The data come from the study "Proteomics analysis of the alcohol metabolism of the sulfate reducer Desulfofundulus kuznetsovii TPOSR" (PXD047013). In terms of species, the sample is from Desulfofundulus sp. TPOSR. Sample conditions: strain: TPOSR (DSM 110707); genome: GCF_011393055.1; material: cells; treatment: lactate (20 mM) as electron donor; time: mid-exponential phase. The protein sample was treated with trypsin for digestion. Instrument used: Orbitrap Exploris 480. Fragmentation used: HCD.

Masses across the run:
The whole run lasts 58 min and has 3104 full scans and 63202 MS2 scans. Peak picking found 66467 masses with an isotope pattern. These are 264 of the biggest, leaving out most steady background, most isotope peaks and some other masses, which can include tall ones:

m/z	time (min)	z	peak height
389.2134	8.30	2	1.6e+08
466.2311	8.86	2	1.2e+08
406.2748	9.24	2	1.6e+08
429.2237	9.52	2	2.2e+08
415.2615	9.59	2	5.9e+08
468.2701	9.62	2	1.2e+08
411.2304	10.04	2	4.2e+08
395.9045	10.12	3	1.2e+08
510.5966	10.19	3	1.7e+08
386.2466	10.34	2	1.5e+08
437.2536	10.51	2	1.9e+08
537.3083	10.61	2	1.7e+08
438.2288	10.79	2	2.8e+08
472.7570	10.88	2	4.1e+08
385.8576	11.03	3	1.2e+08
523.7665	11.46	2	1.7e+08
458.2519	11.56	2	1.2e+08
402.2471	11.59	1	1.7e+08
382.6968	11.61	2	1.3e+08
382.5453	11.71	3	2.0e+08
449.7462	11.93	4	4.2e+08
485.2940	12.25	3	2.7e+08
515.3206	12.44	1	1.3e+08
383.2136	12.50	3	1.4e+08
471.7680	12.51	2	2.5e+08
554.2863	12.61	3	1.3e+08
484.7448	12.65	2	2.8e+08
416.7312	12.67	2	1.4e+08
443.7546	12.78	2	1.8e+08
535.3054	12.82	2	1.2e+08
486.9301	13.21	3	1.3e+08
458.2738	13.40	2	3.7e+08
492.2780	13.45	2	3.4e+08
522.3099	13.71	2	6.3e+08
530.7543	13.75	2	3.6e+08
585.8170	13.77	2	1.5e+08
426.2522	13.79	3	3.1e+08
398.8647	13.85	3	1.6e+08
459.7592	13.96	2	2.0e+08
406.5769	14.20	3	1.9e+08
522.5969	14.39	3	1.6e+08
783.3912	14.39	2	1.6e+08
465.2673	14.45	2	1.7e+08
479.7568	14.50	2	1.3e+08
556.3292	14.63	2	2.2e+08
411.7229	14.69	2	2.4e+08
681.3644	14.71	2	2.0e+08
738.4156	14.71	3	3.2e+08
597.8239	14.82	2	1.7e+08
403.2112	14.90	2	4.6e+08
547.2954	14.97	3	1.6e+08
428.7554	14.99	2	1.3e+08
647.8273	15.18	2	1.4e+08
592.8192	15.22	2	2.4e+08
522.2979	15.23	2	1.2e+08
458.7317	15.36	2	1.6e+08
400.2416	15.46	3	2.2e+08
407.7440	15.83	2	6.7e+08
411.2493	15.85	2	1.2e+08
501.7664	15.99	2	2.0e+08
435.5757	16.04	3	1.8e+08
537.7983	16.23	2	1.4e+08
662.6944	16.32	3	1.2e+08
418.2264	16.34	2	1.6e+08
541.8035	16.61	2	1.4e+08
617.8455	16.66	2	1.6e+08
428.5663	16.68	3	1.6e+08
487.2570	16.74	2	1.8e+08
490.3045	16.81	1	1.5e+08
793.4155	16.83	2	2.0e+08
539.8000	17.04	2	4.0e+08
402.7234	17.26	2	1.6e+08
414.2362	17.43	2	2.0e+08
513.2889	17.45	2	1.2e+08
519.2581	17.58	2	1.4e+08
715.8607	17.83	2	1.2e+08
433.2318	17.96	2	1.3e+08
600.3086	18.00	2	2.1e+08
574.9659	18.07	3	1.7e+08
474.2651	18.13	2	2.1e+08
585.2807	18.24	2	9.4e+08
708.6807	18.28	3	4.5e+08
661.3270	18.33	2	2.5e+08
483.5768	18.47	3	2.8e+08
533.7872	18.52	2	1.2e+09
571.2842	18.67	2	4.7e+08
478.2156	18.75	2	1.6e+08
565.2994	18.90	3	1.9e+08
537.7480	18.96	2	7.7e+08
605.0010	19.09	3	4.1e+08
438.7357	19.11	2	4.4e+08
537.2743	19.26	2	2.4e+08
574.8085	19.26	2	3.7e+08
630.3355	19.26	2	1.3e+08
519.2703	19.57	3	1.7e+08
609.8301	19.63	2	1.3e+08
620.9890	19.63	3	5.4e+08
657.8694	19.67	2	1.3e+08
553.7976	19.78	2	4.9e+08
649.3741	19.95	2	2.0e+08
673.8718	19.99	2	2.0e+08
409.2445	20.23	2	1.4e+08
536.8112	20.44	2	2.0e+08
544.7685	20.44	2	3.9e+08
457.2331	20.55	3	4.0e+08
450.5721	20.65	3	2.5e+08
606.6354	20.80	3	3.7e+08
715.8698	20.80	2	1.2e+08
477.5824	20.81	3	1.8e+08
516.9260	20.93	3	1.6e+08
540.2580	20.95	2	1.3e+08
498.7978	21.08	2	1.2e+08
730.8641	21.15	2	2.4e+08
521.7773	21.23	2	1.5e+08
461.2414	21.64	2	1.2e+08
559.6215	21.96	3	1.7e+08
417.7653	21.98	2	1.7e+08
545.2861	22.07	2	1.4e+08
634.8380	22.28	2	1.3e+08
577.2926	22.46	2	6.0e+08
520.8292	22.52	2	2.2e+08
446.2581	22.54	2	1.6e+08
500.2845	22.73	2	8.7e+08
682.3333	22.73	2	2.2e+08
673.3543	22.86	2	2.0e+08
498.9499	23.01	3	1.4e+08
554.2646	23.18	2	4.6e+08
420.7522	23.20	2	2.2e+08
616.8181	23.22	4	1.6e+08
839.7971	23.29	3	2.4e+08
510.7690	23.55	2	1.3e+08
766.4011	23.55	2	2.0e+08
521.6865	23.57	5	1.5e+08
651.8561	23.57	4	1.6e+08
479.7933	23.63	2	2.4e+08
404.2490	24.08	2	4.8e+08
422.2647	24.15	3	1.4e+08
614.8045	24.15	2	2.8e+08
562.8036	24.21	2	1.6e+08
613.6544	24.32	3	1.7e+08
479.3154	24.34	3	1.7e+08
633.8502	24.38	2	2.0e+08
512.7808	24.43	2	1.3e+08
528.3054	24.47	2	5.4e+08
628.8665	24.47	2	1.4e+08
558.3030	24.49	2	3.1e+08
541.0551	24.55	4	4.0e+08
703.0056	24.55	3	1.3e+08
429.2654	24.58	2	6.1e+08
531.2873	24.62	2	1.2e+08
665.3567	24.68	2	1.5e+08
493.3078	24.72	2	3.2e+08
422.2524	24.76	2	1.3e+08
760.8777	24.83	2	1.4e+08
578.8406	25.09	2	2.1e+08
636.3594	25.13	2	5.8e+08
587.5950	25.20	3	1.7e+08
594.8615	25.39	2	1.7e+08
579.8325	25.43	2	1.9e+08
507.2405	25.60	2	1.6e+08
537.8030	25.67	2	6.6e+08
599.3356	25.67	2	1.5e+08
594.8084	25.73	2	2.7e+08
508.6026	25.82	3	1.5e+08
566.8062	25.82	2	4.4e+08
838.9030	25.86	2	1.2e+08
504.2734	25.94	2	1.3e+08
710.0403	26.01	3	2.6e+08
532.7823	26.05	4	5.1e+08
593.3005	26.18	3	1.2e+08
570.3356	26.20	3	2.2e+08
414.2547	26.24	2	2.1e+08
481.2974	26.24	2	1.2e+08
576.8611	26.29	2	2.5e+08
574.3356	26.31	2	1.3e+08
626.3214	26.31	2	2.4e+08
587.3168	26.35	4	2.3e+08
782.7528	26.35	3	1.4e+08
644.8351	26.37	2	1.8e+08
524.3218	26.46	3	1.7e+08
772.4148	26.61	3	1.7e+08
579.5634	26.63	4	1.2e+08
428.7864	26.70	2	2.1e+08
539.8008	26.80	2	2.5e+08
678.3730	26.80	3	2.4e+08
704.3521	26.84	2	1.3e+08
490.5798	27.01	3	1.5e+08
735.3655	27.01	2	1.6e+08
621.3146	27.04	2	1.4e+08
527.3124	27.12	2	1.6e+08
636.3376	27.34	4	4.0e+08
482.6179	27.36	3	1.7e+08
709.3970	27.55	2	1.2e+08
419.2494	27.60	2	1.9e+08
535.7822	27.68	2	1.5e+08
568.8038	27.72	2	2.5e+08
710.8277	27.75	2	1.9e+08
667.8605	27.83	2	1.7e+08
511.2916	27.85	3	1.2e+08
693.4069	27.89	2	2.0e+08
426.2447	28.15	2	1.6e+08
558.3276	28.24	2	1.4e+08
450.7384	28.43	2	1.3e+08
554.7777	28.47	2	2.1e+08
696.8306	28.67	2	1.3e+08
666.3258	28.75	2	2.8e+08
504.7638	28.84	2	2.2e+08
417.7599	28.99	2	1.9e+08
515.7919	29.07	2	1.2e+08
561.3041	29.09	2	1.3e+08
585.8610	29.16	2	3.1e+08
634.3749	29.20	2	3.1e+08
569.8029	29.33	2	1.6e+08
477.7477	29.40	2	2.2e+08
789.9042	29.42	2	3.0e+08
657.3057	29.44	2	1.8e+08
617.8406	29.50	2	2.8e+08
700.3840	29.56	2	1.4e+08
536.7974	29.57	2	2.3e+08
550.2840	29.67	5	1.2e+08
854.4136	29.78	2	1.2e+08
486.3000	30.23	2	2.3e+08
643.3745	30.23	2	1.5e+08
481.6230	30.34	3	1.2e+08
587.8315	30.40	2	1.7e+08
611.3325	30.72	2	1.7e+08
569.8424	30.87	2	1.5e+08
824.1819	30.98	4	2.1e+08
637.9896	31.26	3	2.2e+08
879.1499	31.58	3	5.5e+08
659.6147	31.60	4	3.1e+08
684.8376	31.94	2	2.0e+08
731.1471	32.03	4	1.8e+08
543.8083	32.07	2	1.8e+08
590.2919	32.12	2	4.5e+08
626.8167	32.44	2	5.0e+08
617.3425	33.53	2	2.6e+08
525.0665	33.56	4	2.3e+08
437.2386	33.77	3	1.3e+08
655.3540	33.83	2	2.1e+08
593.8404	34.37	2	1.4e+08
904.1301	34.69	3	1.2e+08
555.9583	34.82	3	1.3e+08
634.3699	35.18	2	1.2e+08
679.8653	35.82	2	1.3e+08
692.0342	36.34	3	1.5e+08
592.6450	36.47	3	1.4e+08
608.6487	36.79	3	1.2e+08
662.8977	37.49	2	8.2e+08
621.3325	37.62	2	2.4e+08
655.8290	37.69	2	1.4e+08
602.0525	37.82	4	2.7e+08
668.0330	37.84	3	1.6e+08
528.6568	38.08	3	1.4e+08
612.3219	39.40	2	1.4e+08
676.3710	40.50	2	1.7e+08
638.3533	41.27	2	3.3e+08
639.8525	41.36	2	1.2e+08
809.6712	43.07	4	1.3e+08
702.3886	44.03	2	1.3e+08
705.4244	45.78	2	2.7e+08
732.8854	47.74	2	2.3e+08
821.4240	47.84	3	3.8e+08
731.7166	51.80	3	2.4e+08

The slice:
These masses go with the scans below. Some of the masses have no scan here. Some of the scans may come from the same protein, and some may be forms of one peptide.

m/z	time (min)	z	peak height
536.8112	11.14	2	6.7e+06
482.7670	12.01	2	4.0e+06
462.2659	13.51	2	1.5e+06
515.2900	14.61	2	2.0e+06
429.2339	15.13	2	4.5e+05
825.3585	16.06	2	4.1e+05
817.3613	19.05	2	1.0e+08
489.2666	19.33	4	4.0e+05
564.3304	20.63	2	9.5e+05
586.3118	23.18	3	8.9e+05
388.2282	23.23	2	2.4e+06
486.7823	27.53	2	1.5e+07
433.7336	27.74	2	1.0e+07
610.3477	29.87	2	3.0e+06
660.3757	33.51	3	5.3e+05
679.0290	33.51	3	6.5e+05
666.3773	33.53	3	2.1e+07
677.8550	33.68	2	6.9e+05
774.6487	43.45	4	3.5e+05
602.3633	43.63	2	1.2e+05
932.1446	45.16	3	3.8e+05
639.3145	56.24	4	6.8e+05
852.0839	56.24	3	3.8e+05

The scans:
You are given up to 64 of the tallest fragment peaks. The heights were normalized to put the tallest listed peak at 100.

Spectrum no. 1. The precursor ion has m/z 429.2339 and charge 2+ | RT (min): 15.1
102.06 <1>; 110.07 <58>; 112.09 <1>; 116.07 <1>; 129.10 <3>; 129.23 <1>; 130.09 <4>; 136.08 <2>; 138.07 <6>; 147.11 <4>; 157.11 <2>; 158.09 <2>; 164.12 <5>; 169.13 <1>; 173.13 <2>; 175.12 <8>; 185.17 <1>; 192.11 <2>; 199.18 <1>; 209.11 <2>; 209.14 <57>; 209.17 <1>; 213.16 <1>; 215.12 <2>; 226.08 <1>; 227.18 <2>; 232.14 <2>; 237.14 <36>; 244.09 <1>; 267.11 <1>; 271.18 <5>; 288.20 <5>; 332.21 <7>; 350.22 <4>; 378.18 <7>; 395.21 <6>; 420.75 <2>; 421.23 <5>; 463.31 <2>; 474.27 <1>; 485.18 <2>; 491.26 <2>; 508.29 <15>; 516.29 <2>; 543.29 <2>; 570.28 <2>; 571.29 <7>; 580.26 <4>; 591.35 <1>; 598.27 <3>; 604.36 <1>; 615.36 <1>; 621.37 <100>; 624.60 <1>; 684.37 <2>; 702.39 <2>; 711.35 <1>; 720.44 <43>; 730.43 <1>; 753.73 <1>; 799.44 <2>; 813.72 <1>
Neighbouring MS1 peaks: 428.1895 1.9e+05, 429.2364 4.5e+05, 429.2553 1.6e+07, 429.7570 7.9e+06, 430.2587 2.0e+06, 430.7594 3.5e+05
Peak annotations:
mz,ion
102.06,E immonium
110.07,H immonium
129.10,y1-H2O
130.09,y1-NH3
147.11,y1
267.11,b2
485.18,b4
580.26,b5-H2O
591.35,y5
598.27,b5
702.39,y6-H2O
711.35,b6
Candidate sequences:
1) HEMSLIK [0.35]

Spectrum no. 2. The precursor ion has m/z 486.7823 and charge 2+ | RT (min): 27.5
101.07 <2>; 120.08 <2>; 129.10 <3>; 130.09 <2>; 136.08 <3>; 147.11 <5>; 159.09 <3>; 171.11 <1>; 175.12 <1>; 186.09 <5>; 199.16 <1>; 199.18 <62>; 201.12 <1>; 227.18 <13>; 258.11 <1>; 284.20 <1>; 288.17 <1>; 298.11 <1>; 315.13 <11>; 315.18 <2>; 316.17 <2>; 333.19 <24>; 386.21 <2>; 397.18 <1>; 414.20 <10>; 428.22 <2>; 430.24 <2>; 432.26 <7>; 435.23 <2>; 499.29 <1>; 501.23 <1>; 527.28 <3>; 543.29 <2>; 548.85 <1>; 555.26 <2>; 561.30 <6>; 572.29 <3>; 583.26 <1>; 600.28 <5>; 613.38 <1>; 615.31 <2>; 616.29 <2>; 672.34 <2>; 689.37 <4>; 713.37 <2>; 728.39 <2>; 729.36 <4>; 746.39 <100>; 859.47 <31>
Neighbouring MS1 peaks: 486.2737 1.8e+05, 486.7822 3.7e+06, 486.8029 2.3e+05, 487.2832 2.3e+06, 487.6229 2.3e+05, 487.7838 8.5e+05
Peak annotations:
mz,ion
101.07,Q immonium
129.10,y1-H2O
130.09,y1-NH3
147.11,y1
159.09,W immonium
171.11,LG internal
186.09,GQ internal
199.18,a2
227.18,b2
258.11,QE internal
284.20,b3
315.13,GQE internal
315.18,y2-H2O
316.17,y2-NH3
333.19,y2
414.20,GQEV internal
428.22,LGQE internal
430.24,y7^2
432.26,y3
543.29,y4-H2O
561.30,y4
672.34,y5-NH3
689.37,y5
729.36,y6-NH3
746.39,y6
859.47,y7
Candidate sequences:
1) LLGQEVWK [0.80]
2) ILGQEVWK [0.20]

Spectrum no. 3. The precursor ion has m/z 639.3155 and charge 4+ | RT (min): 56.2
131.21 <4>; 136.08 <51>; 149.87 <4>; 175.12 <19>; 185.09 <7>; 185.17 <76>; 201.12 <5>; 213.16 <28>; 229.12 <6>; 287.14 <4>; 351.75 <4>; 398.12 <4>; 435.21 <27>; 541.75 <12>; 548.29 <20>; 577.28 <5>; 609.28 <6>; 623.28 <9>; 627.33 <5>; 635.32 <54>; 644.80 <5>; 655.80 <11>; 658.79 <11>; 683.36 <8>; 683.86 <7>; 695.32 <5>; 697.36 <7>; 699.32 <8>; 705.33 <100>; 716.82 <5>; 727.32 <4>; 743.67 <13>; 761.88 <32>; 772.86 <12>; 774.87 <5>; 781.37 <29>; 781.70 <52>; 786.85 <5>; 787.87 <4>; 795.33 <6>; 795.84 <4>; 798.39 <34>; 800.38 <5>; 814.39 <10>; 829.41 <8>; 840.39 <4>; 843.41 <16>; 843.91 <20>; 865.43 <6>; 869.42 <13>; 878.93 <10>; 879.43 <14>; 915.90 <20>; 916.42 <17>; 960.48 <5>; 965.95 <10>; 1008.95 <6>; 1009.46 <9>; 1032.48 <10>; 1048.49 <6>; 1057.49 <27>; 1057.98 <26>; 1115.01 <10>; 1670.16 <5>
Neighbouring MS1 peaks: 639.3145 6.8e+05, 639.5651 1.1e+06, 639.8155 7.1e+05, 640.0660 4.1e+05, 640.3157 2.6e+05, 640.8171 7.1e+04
Peak annotations:
mz,ion
136.08,Y immonium
175.12,y1
185.09,PS internal
185.17,a2
201.12,SI internal
213.16,b2
229.12,ID internal
287.14,y2-NH3
435.21,y3
548.29,y4
635.32,y5
781.37,y6-NH3
795.33,y13^2
798.39,y6
869.42,y7
915.90,y16^2
1008.95,y18^2
1032.48,y8
1048.49,y19-H2O^2
1057.49,y19^2
1115.01,y20^2
Candidate sequences:
1) IVIDPSVGALGYGIEYAYSIMER, carrying a potassium ion in place of a proton (+37.956 Da) at an undetermined site [0.90]

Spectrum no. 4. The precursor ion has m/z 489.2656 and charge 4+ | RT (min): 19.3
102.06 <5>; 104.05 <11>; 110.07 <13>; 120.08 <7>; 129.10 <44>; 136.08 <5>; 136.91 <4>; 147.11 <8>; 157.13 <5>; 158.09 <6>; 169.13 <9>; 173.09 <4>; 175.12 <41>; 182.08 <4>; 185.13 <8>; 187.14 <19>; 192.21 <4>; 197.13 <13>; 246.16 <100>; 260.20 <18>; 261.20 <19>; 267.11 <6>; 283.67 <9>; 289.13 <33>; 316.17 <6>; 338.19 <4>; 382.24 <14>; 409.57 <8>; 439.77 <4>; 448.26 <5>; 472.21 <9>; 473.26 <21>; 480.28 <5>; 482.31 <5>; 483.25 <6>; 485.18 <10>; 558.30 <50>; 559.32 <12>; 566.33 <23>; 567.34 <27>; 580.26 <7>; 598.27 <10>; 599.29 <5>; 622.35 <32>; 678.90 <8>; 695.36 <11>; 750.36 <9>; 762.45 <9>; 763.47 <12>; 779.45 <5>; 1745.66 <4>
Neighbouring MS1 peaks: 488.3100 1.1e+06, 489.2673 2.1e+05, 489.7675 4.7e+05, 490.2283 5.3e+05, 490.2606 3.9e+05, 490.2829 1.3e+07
Peak annotations:
mz,ion
102.06,E immonium
104.05,M immonium
110.07,H immonium
136.08,Y immonium
158.09,y1-NH3
175.12,y1
267.11,b2
482.31,y4
485.18,b4
558.30,y9^2
580.26,b5-H2O
598.27,b5
622.35,y10^2
678.90,y11^2
Candidate sequences:
1) HEMSLIKGEYQRPPLR [0.90]

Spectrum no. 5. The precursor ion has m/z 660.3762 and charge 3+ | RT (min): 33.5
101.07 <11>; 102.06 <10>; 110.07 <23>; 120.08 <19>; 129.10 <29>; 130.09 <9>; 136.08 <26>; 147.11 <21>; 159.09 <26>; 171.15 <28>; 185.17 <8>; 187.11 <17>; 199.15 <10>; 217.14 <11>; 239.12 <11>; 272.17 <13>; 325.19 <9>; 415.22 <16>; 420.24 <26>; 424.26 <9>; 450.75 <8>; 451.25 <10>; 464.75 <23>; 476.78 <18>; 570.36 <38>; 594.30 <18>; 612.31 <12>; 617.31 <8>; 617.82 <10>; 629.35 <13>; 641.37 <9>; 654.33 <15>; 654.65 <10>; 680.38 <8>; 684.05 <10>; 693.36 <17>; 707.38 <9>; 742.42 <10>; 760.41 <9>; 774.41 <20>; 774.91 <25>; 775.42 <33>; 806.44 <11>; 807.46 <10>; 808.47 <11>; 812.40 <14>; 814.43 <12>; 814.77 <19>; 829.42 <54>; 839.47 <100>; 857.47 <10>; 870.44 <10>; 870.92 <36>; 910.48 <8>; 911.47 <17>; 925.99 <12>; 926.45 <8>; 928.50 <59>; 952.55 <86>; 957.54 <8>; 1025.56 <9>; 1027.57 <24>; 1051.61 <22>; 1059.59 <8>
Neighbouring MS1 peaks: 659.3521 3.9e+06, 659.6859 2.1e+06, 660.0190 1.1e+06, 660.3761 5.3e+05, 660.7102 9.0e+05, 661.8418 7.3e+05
Peak annotations:
mz,ion
102.06,E immonium
129.10,y1-H2O
130.09,y1-NH3
147.11,y1
159.09,W immonium
171.15,VV-CO internal
199.15,VV internal
325.19,PNI internal
415.22,b7^2
420.24,y8^2
424.26,PNIV internal
464.75,b8^2
476.78,y9^2
570.36,y5
612.31,b5-NH3
629.35,b5
812.40,b7-NH3
829.42,b7
839.47,y8
910.48,b8-H2O
911.47,b8-NH3
928.50,b8
952.55,y9
1027.57,b9
1051.61,y10
Candidate sequences:
1) WTNKVAEVVLGT[-18.0106]EPNIVK [0.25]
2) WTNKVAEVVLGTE[-18.0106]PNIVK [0.15]

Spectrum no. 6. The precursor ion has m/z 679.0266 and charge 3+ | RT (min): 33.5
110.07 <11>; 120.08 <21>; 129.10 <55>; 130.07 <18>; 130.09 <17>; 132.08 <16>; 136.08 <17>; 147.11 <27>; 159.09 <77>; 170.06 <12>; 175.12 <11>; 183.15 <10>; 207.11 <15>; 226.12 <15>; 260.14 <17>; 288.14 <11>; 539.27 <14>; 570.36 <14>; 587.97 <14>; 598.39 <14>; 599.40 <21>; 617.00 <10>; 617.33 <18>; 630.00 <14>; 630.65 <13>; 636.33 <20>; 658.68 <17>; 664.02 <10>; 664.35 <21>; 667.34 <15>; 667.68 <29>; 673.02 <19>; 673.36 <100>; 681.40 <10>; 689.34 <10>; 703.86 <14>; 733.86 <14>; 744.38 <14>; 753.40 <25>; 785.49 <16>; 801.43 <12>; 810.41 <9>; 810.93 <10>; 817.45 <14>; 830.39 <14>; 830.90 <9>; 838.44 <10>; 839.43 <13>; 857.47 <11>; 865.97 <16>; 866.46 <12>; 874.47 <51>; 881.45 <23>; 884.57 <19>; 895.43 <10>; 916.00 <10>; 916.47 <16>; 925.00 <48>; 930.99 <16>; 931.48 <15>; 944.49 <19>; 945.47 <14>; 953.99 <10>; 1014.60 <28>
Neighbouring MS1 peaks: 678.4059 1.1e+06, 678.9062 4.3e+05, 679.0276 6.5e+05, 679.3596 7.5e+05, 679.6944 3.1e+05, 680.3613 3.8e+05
Peak annotations:
mz,ion
129.10,y1-H2O
130.09,y1-NH3
147.11,y1
159.09,W immonium
260.14,a2
288.14,b2
570.36,y5
617.00,y17^3
617.33,y17^3 isotope
673.02,prec-H2O^3
673.36,prec-NH3^3
703.86,y13^2
744.38,y14-H2O^2
753.40,y14^2
817.45,y15^2
830.39,b15-NH3^2
865.97,y16-NH3^2
874.47,y16^2
895.43,y8
916.00,y17-H2O^2
916.47,y17-NH3^2
925.00,y17^2
Candidate sequences:
1) WTNKVAEVVLGTEPNIVK, carrying a calcium ion in place of two protons (+37.947 Da) at an undetermined site [0.40]

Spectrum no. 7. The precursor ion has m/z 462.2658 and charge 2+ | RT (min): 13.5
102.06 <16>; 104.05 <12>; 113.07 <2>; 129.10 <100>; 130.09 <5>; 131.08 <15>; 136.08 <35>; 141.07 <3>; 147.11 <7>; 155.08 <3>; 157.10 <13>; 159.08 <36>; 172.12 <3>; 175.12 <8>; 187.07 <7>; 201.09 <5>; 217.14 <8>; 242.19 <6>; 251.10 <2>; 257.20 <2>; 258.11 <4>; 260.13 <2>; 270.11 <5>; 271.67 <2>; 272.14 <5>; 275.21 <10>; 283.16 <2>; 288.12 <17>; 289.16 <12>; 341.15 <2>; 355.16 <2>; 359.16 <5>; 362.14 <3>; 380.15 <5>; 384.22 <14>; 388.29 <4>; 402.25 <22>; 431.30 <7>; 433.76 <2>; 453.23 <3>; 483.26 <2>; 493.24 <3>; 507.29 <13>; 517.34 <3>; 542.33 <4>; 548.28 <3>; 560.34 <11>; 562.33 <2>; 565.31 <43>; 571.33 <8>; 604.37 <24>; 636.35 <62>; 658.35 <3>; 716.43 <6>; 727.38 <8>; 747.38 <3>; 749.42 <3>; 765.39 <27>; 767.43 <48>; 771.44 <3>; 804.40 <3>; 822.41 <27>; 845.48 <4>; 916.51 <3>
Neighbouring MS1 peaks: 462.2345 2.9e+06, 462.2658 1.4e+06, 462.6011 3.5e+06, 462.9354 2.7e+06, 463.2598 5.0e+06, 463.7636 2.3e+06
Peak annotations:
mz,ion
102.06,E immonium
129.10,a2
130.09,y1-NH3
136.08,Y immonium
147.11,y1
157.10,b2
257.20,y2-H2O
275.21,y2
362.14,YSE-H2O internal
380.15,YSE internal
384.22,y6^2
388.29,y3
433.76,y7^2
517.34,y4
604.37,y5
749.42,y6-H2O
767.43,y6
Candidate sequences:
1) GVYSELKK [0.99]
Likely co-fragmented peptide: MLKPAEGVEGVKK [z=3] - y4 431.30, y5 560.34, y7 716.43, b7 727.38, y8 845.48, y9 916.51

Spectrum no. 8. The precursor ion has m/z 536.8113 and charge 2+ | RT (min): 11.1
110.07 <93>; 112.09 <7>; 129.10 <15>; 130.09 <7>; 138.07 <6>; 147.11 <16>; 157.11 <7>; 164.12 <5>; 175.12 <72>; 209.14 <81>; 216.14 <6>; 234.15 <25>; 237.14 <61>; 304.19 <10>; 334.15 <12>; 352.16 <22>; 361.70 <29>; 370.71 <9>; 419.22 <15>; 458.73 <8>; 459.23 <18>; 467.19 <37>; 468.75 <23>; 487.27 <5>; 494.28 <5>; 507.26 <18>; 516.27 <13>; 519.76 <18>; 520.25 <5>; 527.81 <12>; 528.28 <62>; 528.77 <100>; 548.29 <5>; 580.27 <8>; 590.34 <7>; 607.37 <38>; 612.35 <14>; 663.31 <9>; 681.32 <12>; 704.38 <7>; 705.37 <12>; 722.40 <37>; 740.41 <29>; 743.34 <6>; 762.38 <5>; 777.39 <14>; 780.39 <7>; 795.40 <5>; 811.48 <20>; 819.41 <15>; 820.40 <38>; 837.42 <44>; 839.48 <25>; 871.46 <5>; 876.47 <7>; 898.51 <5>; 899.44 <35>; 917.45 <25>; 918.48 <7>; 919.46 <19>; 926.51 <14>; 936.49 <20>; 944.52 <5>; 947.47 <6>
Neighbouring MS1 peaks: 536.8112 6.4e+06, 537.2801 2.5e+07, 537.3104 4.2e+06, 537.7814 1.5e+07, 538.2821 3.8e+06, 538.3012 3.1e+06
Peak annotations:
mz,ion
112.09,R-NH3 immonium
129.10,y1-H2O
130.09,y1-NH3
147.11,y1
216.14,y2-H2O
234.15,y2
361.70,b6-H2O^2
370.71,b6^2
487.27,y8^2
527.81,prec-H2O^2
612.35,b5
722.40,b6-H2O
740.41,b6
811.48,a7
839.48,b7
898.51,a8
926.51,b8
Candidate sequences:
1) VNRLEQVSK [0.98]
Likely co-fragmented peptide: HVDDIYRR [z=2] - y1 175.12, b2 237.14, b3 352.16, b4 467.19, y3 494.28, b5 580.27, y4 607.37, b6 743.34, y6 837.42, b7 899.44, y7 936.49

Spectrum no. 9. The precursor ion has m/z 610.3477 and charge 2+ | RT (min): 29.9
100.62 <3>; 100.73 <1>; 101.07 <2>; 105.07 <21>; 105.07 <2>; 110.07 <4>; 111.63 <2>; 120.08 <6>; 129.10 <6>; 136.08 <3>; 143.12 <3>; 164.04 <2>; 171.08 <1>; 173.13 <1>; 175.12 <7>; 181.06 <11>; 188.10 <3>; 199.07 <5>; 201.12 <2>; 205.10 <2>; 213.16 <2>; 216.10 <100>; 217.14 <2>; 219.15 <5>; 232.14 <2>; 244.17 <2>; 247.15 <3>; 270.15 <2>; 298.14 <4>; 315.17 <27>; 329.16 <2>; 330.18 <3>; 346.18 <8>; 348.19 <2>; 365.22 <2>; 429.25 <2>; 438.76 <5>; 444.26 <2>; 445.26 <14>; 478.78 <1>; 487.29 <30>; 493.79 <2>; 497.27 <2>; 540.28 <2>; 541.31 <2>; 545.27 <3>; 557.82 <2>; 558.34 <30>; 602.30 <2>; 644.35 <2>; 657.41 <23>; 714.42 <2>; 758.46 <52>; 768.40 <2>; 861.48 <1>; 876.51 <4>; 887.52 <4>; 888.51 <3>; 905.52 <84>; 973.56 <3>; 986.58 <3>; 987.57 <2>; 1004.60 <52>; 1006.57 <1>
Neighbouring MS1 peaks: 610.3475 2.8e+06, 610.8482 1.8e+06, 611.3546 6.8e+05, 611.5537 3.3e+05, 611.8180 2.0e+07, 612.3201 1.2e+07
Peak annotations:
mz,ion
101.07,Q immonium
120.08,F immonium
173.13,TV-CO internal
175.12,y1
188.10,a2
199.07,b2-NH3
201.12,TV internal
213.16,VL internal
216.10,b2
219.15,VF-CO internal
232.14,y2
247.15,VF internal
298.14,b3-NH3
315.17,b3
329.16,y3-NH3
330.18,VFT-H2O internal
346.18,y3
348.19,VFT internal
444.26,y8-H2O^2
445.26,y4
493.79,y9-H2O^2
541.31,y5-NH3
545.27,b5-H2O
557.82,y10-H2O^2
558.34,y5
657.41,y6
758.46,y7
887.52,y8-H2O
888.51,y8-NH3
905.52,y8
986.58,y9-H2O
987.57,y9-NH3
1004.60,y9
Candidate sequences:
1) SQVFTVLVNGR [0.99]

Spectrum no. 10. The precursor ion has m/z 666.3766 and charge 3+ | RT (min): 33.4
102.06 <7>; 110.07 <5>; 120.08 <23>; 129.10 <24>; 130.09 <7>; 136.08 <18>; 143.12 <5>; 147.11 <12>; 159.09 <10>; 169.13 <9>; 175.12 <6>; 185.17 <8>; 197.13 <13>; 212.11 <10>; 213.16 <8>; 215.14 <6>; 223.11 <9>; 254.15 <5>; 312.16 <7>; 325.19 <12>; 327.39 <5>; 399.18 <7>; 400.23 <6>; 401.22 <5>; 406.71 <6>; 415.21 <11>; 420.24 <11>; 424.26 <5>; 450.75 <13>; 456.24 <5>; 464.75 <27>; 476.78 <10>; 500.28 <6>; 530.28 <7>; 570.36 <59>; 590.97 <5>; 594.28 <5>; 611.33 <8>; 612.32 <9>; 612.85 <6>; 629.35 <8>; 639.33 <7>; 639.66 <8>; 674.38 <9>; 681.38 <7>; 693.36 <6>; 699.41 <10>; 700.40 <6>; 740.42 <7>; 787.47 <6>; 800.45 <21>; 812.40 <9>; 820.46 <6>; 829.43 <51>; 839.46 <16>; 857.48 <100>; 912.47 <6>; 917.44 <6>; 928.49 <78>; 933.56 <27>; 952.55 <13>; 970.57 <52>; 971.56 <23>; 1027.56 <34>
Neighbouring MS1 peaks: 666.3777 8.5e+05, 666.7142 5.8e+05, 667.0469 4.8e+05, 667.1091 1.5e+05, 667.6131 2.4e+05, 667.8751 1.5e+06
Peak annotations:
mz,ion
102.06,E immonium
129.10,y1-H2O
130.09,y1-NH3
147.11,y1
159.09,W immonium
185.17,VL-CO internal
212.11,PN internal
213.16,VL internal
325.19,PNI internal
406.71,b7-NH3^2
415.21,b7^2
420.24,y8-H2O^2
456.24,b8-NH3^2
464.75,b8^2
476.78,y9-H2O^2
530.28,b4
570.36,y5
611.33,b5-H2O
612.32,b5-NH3
629.35,b5
699.41,y6
800.45,y7
812.40,b7-NH3
829.43,b7
839.46,y8-H2O
857.48,y8
928.49,b8
952.55,y9-H2O
970.57,y9
1027.56,b9
Candidate sequences:
1) WTNKVAEVVLGTEPNIVK [0.99]

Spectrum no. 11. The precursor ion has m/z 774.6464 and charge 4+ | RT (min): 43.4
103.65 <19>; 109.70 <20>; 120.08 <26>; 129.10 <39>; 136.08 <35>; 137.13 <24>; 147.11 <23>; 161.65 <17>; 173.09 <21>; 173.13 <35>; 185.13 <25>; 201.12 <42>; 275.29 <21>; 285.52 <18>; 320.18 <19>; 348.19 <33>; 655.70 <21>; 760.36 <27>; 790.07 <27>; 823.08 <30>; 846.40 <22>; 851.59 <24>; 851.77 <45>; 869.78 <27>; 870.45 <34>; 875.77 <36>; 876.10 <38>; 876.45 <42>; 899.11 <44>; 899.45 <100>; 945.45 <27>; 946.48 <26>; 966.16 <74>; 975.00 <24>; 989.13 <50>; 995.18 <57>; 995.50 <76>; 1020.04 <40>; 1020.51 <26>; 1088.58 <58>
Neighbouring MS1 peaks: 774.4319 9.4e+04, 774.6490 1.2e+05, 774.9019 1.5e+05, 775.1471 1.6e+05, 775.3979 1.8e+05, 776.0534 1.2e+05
Peak annotations: none
Candidate sequences: none found

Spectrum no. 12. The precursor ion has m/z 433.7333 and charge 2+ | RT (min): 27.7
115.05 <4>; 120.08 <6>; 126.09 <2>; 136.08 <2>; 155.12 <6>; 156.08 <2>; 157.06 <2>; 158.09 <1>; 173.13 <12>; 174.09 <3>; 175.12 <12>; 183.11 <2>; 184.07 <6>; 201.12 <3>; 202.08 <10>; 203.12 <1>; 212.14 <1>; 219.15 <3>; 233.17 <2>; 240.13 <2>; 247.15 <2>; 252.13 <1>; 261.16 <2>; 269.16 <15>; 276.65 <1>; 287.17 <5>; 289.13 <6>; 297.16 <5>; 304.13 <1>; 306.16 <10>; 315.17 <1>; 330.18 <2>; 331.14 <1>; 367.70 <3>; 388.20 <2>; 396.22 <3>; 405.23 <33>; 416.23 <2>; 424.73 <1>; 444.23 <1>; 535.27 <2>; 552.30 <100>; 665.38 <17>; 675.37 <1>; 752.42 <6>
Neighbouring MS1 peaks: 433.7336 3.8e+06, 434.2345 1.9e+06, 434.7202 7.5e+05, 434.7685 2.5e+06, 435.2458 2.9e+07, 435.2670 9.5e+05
Peak annotations:
mz,ion
115.05,b2
120.08,F immonium
158.09,y1-NH3
173.13,SL-CO internal
174.09,a3
175.12,y1
183.11,SL-H2O internal
184.07,b3-H2O
201.12,SL internal
202.08,b3
219.15,FV-CO internal
233.17,LF-CO internal
247.15,FV internal
261.16,LF internal
276.65,y4^2
287.17,a4
289.13,y2-NH3
297.16,b4-H2O
306.16,y2
315.17,b4
367.70,y6-H2O^2
388.20,y3-NH3
396.22,y7-H2O^2
405.23,y3
424.73,prec-H2O^2
444.23,b5-H2O
535.27,y4-NH3
552.30,y4
665.38,y5
752.42,y6
Candidate sequences:
1) GGSLFVMR [0.99]

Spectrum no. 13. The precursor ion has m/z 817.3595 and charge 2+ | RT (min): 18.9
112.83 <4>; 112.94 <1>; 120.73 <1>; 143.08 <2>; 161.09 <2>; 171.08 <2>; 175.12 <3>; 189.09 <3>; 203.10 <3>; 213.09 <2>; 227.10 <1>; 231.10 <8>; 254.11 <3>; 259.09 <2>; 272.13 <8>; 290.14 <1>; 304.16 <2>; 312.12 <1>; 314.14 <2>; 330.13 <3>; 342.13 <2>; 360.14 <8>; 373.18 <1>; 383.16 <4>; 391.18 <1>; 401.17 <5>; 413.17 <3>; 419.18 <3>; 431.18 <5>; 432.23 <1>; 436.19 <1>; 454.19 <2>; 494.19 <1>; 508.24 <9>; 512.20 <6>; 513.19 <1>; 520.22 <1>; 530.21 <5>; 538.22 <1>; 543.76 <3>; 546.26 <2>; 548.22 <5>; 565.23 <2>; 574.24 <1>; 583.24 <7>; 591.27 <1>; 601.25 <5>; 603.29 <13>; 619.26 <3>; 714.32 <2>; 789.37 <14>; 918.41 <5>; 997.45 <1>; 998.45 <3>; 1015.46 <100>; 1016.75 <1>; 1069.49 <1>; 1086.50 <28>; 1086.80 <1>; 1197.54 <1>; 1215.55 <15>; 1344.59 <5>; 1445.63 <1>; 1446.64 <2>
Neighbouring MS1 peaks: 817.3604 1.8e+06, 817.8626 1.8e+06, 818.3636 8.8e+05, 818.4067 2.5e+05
Peak annotations:
mz,ion
161.09,a2
171.08,b2-H2O
175.12,y1
189.09,b2
203.10,TT internal
213.09,TE-H2O internal
227.10,PE internal
231.10,TE internal
259.09,EE internal
272.13,b3-H2O
290.14,b3
304.16,y2
312.12,EEA-H2O internal
330.13,EEA internal
342.13,TEE-H2O internal
360.14,TEE internal
391.18,a4
401.17,b4-H2O
419.18,b4
431.18,TEEA internal
432.23,y3
508.24,y8^2
530.21,b5-H2O
543.76,y9^2
546.26,y4
548.22,b5
591.27,a6
601.25,b6-H2O
603.29,y5
619.26,b6
714.32,y12-H2O^2
789.37,y6
918.41,y7
997.45,y8-H2O
998.45,y8-NH3
1015.46,y8
1069.49,y9-NH3
1086.50,y9
1197.54,y10-H2O
1215.55,y10
1344.59,y11
1445.63,y12
1446.64,y12 isotope
Candidate sequences:
1) STTEEAPEWGNQER [0.99]

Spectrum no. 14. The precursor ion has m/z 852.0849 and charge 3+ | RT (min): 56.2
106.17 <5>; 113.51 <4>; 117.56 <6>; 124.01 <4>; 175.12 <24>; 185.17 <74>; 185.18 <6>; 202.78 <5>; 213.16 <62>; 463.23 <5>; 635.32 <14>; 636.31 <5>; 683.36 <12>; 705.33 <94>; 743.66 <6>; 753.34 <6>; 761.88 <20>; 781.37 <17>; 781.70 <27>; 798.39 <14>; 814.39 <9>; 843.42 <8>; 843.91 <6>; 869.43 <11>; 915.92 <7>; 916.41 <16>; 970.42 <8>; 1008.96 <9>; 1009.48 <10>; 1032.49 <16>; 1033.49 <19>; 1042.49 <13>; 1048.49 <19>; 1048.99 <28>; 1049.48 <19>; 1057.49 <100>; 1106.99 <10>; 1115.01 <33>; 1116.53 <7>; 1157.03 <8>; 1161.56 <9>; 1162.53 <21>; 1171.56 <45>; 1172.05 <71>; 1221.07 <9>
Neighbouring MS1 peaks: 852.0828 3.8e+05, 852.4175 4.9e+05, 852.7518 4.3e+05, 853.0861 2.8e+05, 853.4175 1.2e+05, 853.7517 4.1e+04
Same neutral mass as scan 3, at another charge and at about the same time. Recurring here: scan 3's y5, y6, y7, y8, y16^2, y18^2, y19^2 and y20^2.
Peak annotations:
mz,ion
175.12,y1
185.17,a2
213.16,b2
635.32,y5
781.37,y6-NH3
798.39,y6
869.43,y7
915.92,y16^2
1008.96,y18^2
1032.49,y8
1033.49,y8 isotope
1048.49,y19-H2O^2
1048.99,y19-NH3^2
1057.49,y19^2
1115.01,y20^2
1171.56,y21^2
1172.05,y21^2 isotope
1221.07,y22^2
Candidate sequences:
1) IVIDPSVGALGYGIEYAYSIMER, carrying a potassium ion in place of a proton (+37.956 Da) at an undetermined site [0.90]

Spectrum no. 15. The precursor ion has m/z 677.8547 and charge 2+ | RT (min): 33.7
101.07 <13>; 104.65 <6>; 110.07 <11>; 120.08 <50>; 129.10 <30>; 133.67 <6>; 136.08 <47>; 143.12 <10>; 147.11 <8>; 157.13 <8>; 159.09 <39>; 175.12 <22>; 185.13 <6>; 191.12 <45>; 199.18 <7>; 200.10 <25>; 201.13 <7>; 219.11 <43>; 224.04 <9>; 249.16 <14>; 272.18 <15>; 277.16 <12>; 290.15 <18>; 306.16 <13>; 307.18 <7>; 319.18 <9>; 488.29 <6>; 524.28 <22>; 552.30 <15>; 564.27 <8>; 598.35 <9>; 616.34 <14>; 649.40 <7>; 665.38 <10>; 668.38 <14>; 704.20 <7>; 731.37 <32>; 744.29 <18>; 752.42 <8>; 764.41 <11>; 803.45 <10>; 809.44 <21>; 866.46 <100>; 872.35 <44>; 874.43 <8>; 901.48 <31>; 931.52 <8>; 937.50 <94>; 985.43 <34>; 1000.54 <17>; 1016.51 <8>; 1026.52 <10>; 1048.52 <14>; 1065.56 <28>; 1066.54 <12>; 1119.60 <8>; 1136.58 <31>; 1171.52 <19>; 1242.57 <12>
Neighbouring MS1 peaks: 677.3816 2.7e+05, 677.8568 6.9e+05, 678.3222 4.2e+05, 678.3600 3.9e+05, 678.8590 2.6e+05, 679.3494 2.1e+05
Compared with scan 12, this peptide measures about 488.24 Da heavier. The peaks in common include that scan's y1, y2, y4, y5 and y6.
Peak annotations:
mz,ion
101.07,Q immonium
120.08,F immonium
175.12,y1
191.12,a2
200.10,AQ internal
219.11,b2
290.15,b3
306.16,y2
524.28,y10-H2O^2
552.30,y4
665.38,y5
752.42,y6
809.44,y7
866.46,y8
937.50,y9
1048.52,y10-NH3
1065.56,y10
1136.58,y11
Candidate sequences:
1) AFAQAGGSLFVMR [0.99]

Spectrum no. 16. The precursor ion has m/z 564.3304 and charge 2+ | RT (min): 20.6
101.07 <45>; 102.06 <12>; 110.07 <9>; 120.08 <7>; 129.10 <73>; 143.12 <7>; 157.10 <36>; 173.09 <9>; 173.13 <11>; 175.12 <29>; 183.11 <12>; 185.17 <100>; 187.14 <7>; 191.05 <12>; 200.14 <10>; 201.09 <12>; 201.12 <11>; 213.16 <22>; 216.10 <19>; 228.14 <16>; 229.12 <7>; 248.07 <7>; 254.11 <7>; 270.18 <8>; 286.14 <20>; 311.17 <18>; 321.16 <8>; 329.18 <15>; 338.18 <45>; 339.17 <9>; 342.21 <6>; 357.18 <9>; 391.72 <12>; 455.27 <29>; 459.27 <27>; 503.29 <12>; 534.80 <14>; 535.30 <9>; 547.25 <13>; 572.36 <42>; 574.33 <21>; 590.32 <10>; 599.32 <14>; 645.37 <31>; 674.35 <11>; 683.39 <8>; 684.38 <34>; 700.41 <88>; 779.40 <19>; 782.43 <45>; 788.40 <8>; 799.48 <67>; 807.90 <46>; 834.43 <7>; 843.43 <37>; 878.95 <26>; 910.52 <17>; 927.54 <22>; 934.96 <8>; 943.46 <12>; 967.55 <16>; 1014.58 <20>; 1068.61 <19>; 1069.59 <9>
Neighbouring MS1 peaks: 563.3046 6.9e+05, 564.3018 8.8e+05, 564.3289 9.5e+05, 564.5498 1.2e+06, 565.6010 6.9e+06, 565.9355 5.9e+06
Peak annotations:
mz,ion
101.07,Q immonium
143.12,K(ac) immonium
173.13,a2
175.12,y1
183.11,b2-H2O
201.12,b2
228.14,AVG internal
270.18,VGL internal
311.17,b3-H2O
329.18,b3
459.27,y3
572.36,y4
799.48,y7
910.52,y8-NH3
927.54,y8
1014.58,y9
Candidate sequences:
1) LSQAVGLNK[+42.0106]R [0.45]
2) LSQVAGLNK[+42.0106]R [0.30]

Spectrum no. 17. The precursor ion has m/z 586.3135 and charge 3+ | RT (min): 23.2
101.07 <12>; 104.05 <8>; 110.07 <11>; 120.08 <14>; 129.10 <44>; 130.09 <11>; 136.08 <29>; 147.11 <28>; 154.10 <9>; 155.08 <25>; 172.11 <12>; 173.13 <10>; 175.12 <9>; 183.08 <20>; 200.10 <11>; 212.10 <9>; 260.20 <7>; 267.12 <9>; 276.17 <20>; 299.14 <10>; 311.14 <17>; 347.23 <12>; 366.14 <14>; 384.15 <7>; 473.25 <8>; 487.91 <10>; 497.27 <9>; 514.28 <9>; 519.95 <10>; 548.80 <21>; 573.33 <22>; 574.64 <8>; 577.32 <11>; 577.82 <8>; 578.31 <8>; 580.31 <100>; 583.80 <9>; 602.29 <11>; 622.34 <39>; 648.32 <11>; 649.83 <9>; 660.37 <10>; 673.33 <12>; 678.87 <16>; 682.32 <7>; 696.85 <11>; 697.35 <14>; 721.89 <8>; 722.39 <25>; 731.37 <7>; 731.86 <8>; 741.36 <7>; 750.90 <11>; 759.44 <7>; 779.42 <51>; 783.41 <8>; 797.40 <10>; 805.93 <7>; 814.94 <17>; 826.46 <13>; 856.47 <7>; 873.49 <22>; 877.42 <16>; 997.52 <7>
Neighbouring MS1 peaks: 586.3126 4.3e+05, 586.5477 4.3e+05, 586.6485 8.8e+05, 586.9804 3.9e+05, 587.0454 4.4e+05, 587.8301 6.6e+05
Peak annotations:
mz,ion
101.07,a1
104.05,M immonium
110.07,H immonium
120.08,F immonium
129.10,y1-H2O
130.09,y1-NH3
147.11,y1
172.11,a2
183.08,b2-NH3
200.10,b2
260.20,y2
347.23,y3
384.15,b5-NH3
519.95,y14^3
548.80,y9^2
573.33,y5
580.31,prec-H2O^3
583.80,b11-H2O^2
622.34,y10^2
678.87,y11^2
696.85,b13-H2O^2
697.35,b13-NH3^2
722.39,y12^2
750.90,y13^2
779.42,y14^2
797.40,b15-NH3^2
805.93,y15-H2O^2
814.94,y15^2
997.52,y8
Candidate sequences:
1) QAGGSLFVMRHPESLK [0.99]

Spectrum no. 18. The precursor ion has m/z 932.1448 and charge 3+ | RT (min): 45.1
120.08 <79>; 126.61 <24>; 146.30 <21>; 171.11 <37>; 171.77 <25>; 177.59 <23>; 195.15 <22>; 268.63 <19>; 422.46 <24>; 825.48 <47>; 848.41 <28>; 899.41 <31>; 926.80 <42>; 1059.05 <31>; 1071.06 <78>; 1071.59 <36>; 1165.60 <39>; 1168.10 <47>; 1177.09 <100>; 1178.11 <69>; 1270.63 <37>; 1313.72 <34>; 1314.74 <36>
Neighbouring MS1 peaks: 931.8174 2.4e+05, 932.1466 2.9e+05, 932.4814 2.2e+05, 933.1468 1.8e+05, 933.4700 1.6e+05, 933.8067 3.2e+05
Peak annotations: none
Candidate sequences: unknown

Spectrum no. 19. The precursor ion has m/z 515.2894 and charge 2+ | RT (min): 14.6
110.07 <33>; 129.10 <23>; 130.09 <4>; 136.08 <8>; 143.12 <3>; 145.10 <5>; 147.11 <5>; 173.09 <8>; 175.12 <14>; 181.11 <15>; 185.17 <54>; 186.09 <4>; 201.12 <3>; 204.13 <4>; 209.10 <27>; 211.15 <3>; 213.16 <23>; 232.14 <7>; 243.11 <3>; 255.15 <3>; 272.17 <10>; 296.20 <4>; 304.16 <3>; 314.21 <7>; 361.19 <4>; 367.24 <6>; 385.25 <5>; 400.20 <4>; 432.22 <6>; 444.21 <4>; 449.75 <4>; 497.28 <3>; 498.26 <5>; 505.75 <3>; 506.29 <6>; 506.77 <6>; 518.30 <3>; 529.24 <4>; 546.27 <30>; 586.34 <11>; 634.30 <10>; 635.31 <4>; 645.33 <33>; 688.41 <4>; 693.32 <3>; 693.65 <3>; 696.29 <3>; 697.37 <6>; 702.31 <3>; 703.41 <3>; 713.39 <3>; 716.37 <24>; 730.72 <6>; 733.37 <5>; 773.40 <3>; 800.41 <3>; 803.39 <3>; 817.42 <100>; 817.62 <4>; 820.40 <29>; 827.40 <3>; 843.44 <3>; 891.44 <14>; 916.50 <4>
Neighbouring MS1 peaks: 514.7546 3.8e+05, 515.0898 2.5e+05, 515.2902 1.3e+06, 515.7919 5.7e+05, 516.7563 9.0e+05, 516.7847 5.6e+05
Peak annotations:
mz,ion
145.10,TA-CO internal
173.09,TA internal
175.12,y1
185.17,a2
186.09,NA internal
201.12,VT internal
213.16,b2
232.14,y2
296.20,b3-H2O
314.21,b3
361.19,y3
367.24,b4-H2O
385.25,b4
400.20,y8-H2O^2
432.22,y4
449.75,y9-H2O^2
506.29,prec-H2O^2
506.77,prec-NH3^2
529.24,y5-NH3
546.27,y5
645.33,y6
716.37,y7
817.42,y8
916.50,y9
Candidate sequences:
1) LVTAVNAEGR [0.99]

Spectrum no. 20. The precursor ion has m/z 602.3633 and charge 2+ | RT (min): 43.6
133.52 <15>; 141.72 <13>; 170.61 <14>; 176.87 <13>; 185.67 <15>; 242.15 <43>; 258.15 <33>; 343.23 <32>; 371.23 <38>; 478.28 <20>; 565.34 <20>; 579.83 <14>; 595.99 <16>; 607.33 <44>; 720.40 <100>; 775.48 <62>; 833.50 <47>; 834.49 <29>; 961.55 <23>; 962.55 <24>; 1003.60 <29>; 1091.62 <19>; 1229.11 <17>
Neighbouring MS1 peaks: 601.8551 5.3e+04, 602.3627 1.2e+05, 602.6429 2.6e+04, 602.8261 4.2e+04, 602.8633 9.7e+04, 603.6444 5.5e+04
Peak annotations:
mz,ion
258.15,b3
343.23,a4
371.23,b4
478.28,y4
607.33,y5
720.40,y6
833.50,y7
1003.60,y9
Candidate sequences:
1) LSGLILEFVGR [0.99]

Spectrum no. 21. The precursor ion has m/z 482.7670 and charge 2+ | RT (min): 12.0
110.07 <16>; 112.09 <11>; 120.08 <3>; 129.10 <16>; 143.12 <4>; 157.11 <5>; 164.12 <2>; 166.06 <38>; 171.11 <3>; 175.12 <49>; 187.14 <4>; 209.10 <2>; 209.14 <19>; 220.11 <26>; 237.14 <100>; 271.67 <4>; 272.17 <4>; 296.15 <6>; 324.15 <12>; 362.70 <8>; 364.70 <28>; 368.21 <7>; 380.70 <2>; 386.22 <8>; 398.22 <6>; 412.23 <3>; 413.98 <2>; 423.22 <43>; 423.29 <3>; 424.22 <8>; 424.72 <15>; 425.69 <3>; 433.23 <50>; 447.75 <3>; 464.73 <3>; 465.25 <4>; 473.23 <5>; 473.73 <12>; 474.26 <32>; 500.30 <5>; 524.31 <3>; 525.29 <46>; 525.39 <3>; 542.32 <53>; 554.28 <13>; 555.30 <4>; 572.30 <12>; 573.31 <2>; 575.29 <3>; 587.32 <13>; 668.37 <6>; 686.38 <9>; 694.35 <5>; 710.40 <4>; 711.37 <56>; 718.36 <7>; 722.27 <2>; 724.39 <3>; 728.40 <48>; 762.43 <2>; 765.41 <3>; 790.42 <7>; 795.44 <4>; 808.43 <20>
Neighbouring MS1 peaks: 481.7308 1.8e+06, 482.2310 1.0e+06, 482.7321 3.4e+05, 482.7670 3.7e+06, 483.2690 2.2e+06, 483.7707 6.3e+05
Peak annotations:
mz,ion
110.07,H immonium
112.09,R-NH3 immonium
157.11,y1-H2O
175.12,y1
209.14,a2
237.14,b2
271.67,y4^2
324.15,HW internal
364.70,y5^2
423.22,b3
424.72,y6-NH3^2
433.23,y6^2
474.26,prec-NH3^2
524.31,y4-H2O
525.29,y4-NH3
542.32,y4
554.28,WPNR internal
711.37,y5-NH3
728.40,y5
790.42,b6
Candidate sequences:
1) VHWPNRR [0.40]

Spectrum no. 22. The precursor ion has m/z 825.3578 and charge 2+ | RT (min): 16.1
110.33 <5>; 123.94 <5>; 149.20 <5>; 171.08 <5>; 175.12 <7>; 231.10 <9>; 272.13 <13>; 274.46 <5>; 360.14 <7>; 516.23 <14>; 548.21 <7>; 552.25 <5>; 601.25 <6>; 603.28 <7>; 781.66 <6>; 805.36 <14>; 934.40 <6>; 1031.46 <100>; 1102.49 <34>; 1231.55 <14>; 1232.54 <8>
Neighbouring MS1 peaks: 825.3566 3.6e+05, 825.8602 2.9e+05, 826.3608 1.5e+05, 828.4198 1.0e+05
Relative to scan 13, this peptide measures about 16.00 Da heavier. Recurring here: scan 13's b5, y1 and y5. Shifted by that mass, divided by the ion's charge: that scan's y6 to 805.36, y7 to 934.40, y8 to 1031.46, y8^2 to 516.23, y9 to 1102.49.
Peak annotations:
mz,ion
171.08,b2-H2O
175.12,y1
231.10,TE internal
272.13,b3-H2O
360.14,TEE internal
516.23,y8^2
548.21,b5
601.25,b6-H2O
603.28,y5
805.36,y6
934.40,y7
1031.46,y8
1102.49,y9
1231.55,y10
Candidate sequences:
1) STTEEAPEW[+15.9949]GNQER [0.90]

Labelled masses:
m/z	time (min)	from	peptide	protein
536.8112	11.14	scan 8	VNRLEQVSK	secE
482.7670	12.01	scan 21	VHWPNRR (only a guess)	secE, if the peptide is right
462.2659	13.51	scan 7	GVYSELKK	secE
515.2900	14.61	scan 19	LVTAVNAEGR	Zinc metalloprotease (A0A1M6B3Q4)
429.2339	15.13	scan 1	HEMSLIK (only a guess)	Uncharacterized membrane-anchored protein (A0A1M6I6V6), if the peptide is right
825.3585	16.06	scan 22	STTEEAPEW[+15.9949]GNQER	CO-methylating acetyl-CoA synthase corrinoid iron-sulfur protein small subunit /acetyl-CoA decarbonylase/synthase delta subunit (A0A1M6DMW6)
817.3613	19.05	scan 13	STTEEAPEWGNQER	CO-methylating acetyl-CoA synthase corrinoid iron-sulfur protein small subunit /acetyl-CoA decarbonylase/synthase delta subunit (A0A1M6DMW6)
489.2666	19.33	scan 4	HEMSLIKGEYQRPPLR	Uncharacterized membrane-anchored protein (A0A1M6I6V6)
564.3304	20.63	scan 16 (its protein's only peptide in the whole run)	LSQAVGLNK[+42.0106]R (only a guess)	Chromosome partitioning protein, ParB family (A0A1M6H0W2), if the peptide is right (rests on one peptide)
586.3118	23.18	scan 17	QAGGSLFVMRHPESLK	CO-methylating acetyl-CoA synthase corrinoid iron-sulfur protein small subunit /acetyl-CoA decarbonylase/synthase delta subunit (A0A1M6DMW6)
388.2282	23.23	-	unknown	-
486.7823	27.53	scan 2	LLGQEVWK (I or L uncertain)	CO-methylating acetyl-CoA synthase corrinoid iron-sulfur protein small subunit /acetyl-CoA decarbonylase/synthase delta subunit (A0A1M6DMW6)
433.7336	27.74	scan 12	GGSLFVMR	CO-methylating acetyl-CoA synthase corrinoid iron-sulfur protein small subunit /acetyl-CoA decarbonylase/synthase delta subunit (A0A1M6DMW6)
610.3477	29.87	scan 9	SQVFTVLVNGR	Sulfur carrier protein ThiS (Thiamine biosynthesis) (A0A1M6EA32)
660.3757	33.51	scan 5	WTNKVAEVVLGT[-18.0106]EPNIVK (only a guess)	CO-methylating acetyl-CoA synthase corrinoid iron-sulfur protein small subunit /acetyl-CoA decarbonylase/synthase delta subunit (A0A1M6DMW6), if the peptide is right
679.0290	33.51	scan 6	WTNKVAEVVLGTEPNIVK and a calcium ion in place of two protons (+37.947 Da), position not fixed by the fragments (only a guess)	CO-methylating acetyl-CoA synthase corrinoid iron-sulfur protein small subunit /acetyl-CoA decarbonylase/synthase delta subunit (A0A1M6DMW6), if the peptide is right
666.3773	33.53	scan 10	WTNKVAEVVLGTEPNIVK	CO-methylating acetyl-CoA synthase corrinoid iron-sulfur protein small subunit /acetyl-CoA decarbonylase/synthase delta subunit (A0A1M6DMW6)
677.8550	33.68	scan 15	AFAQAGGSLFVMR	CO-methylating acetyl-CoA synthase corrinoid iron-sulfur protein small subunit /acetyl-CoA decarbonylase/synthase delta subunit (A0A1M6DMW6)
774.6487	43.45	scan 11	unknown	-
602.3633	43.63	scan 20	LSGLILEFVGR	Zinc metalloprotease (A0A1M6B3Q4)
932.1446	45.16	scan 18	unknown	-
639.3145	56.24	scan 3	IVIDPSVGALGYGIEYAYSIMER plus a potassium ion in place of a proton (+37.956 Da), site not determined	a variant or close relative of CO-methylating acetyl-CoA synthase corrinoid iron-sulfur protein small subunit /acetyl-CoA decarbonylase/synthase delta subunit (A0A1M6DMW6)
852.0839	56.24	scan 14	IVIDPSVGALGYGIEYAYSIMER with a potassium ion in place of a proton (+37.956 Da); the site is not settled	a variant or close relative of CO-methylating acetyl-CoA synthase corrinoid iron-sulfur protein small subunit /acetyl-CoA decarbonylase/synthase delta subunit (A0A1M6DMW6)

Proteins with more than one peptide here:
- Scans 2, 3, 10, 12, 13, 14, 15, 17 and 22: 7 peptides of CO-methylating acetyl-CoA synthase corrinoid iron-sulfur protein small subunit /acetyl-CoA decarbonylase/synthase delta subunit (SAMN02745219_00977, A0A1M6DMW6, Desulfofundulus thermosubterraneus) or of its close relatives. Scans 5 and 6 may belong here too.
- Scans 7 and 8: 2 peptides of Protein translocase subunit SecE (secE, A0A1M6LZT0, Desulfofundulus thermosubterraneus). These scans cover residues 40-48 and 52-59 of its 102 residues. Scan 21 may belong here too.
- Scans 19 and 20: 2 peptides of Zinc metalloprotease (SAMN02745219_00297, A0A1M6B3Q4, Desulfofundulus thermosubterraneus). These scans cover residues 187-196 and 226-236 of its 339 residues.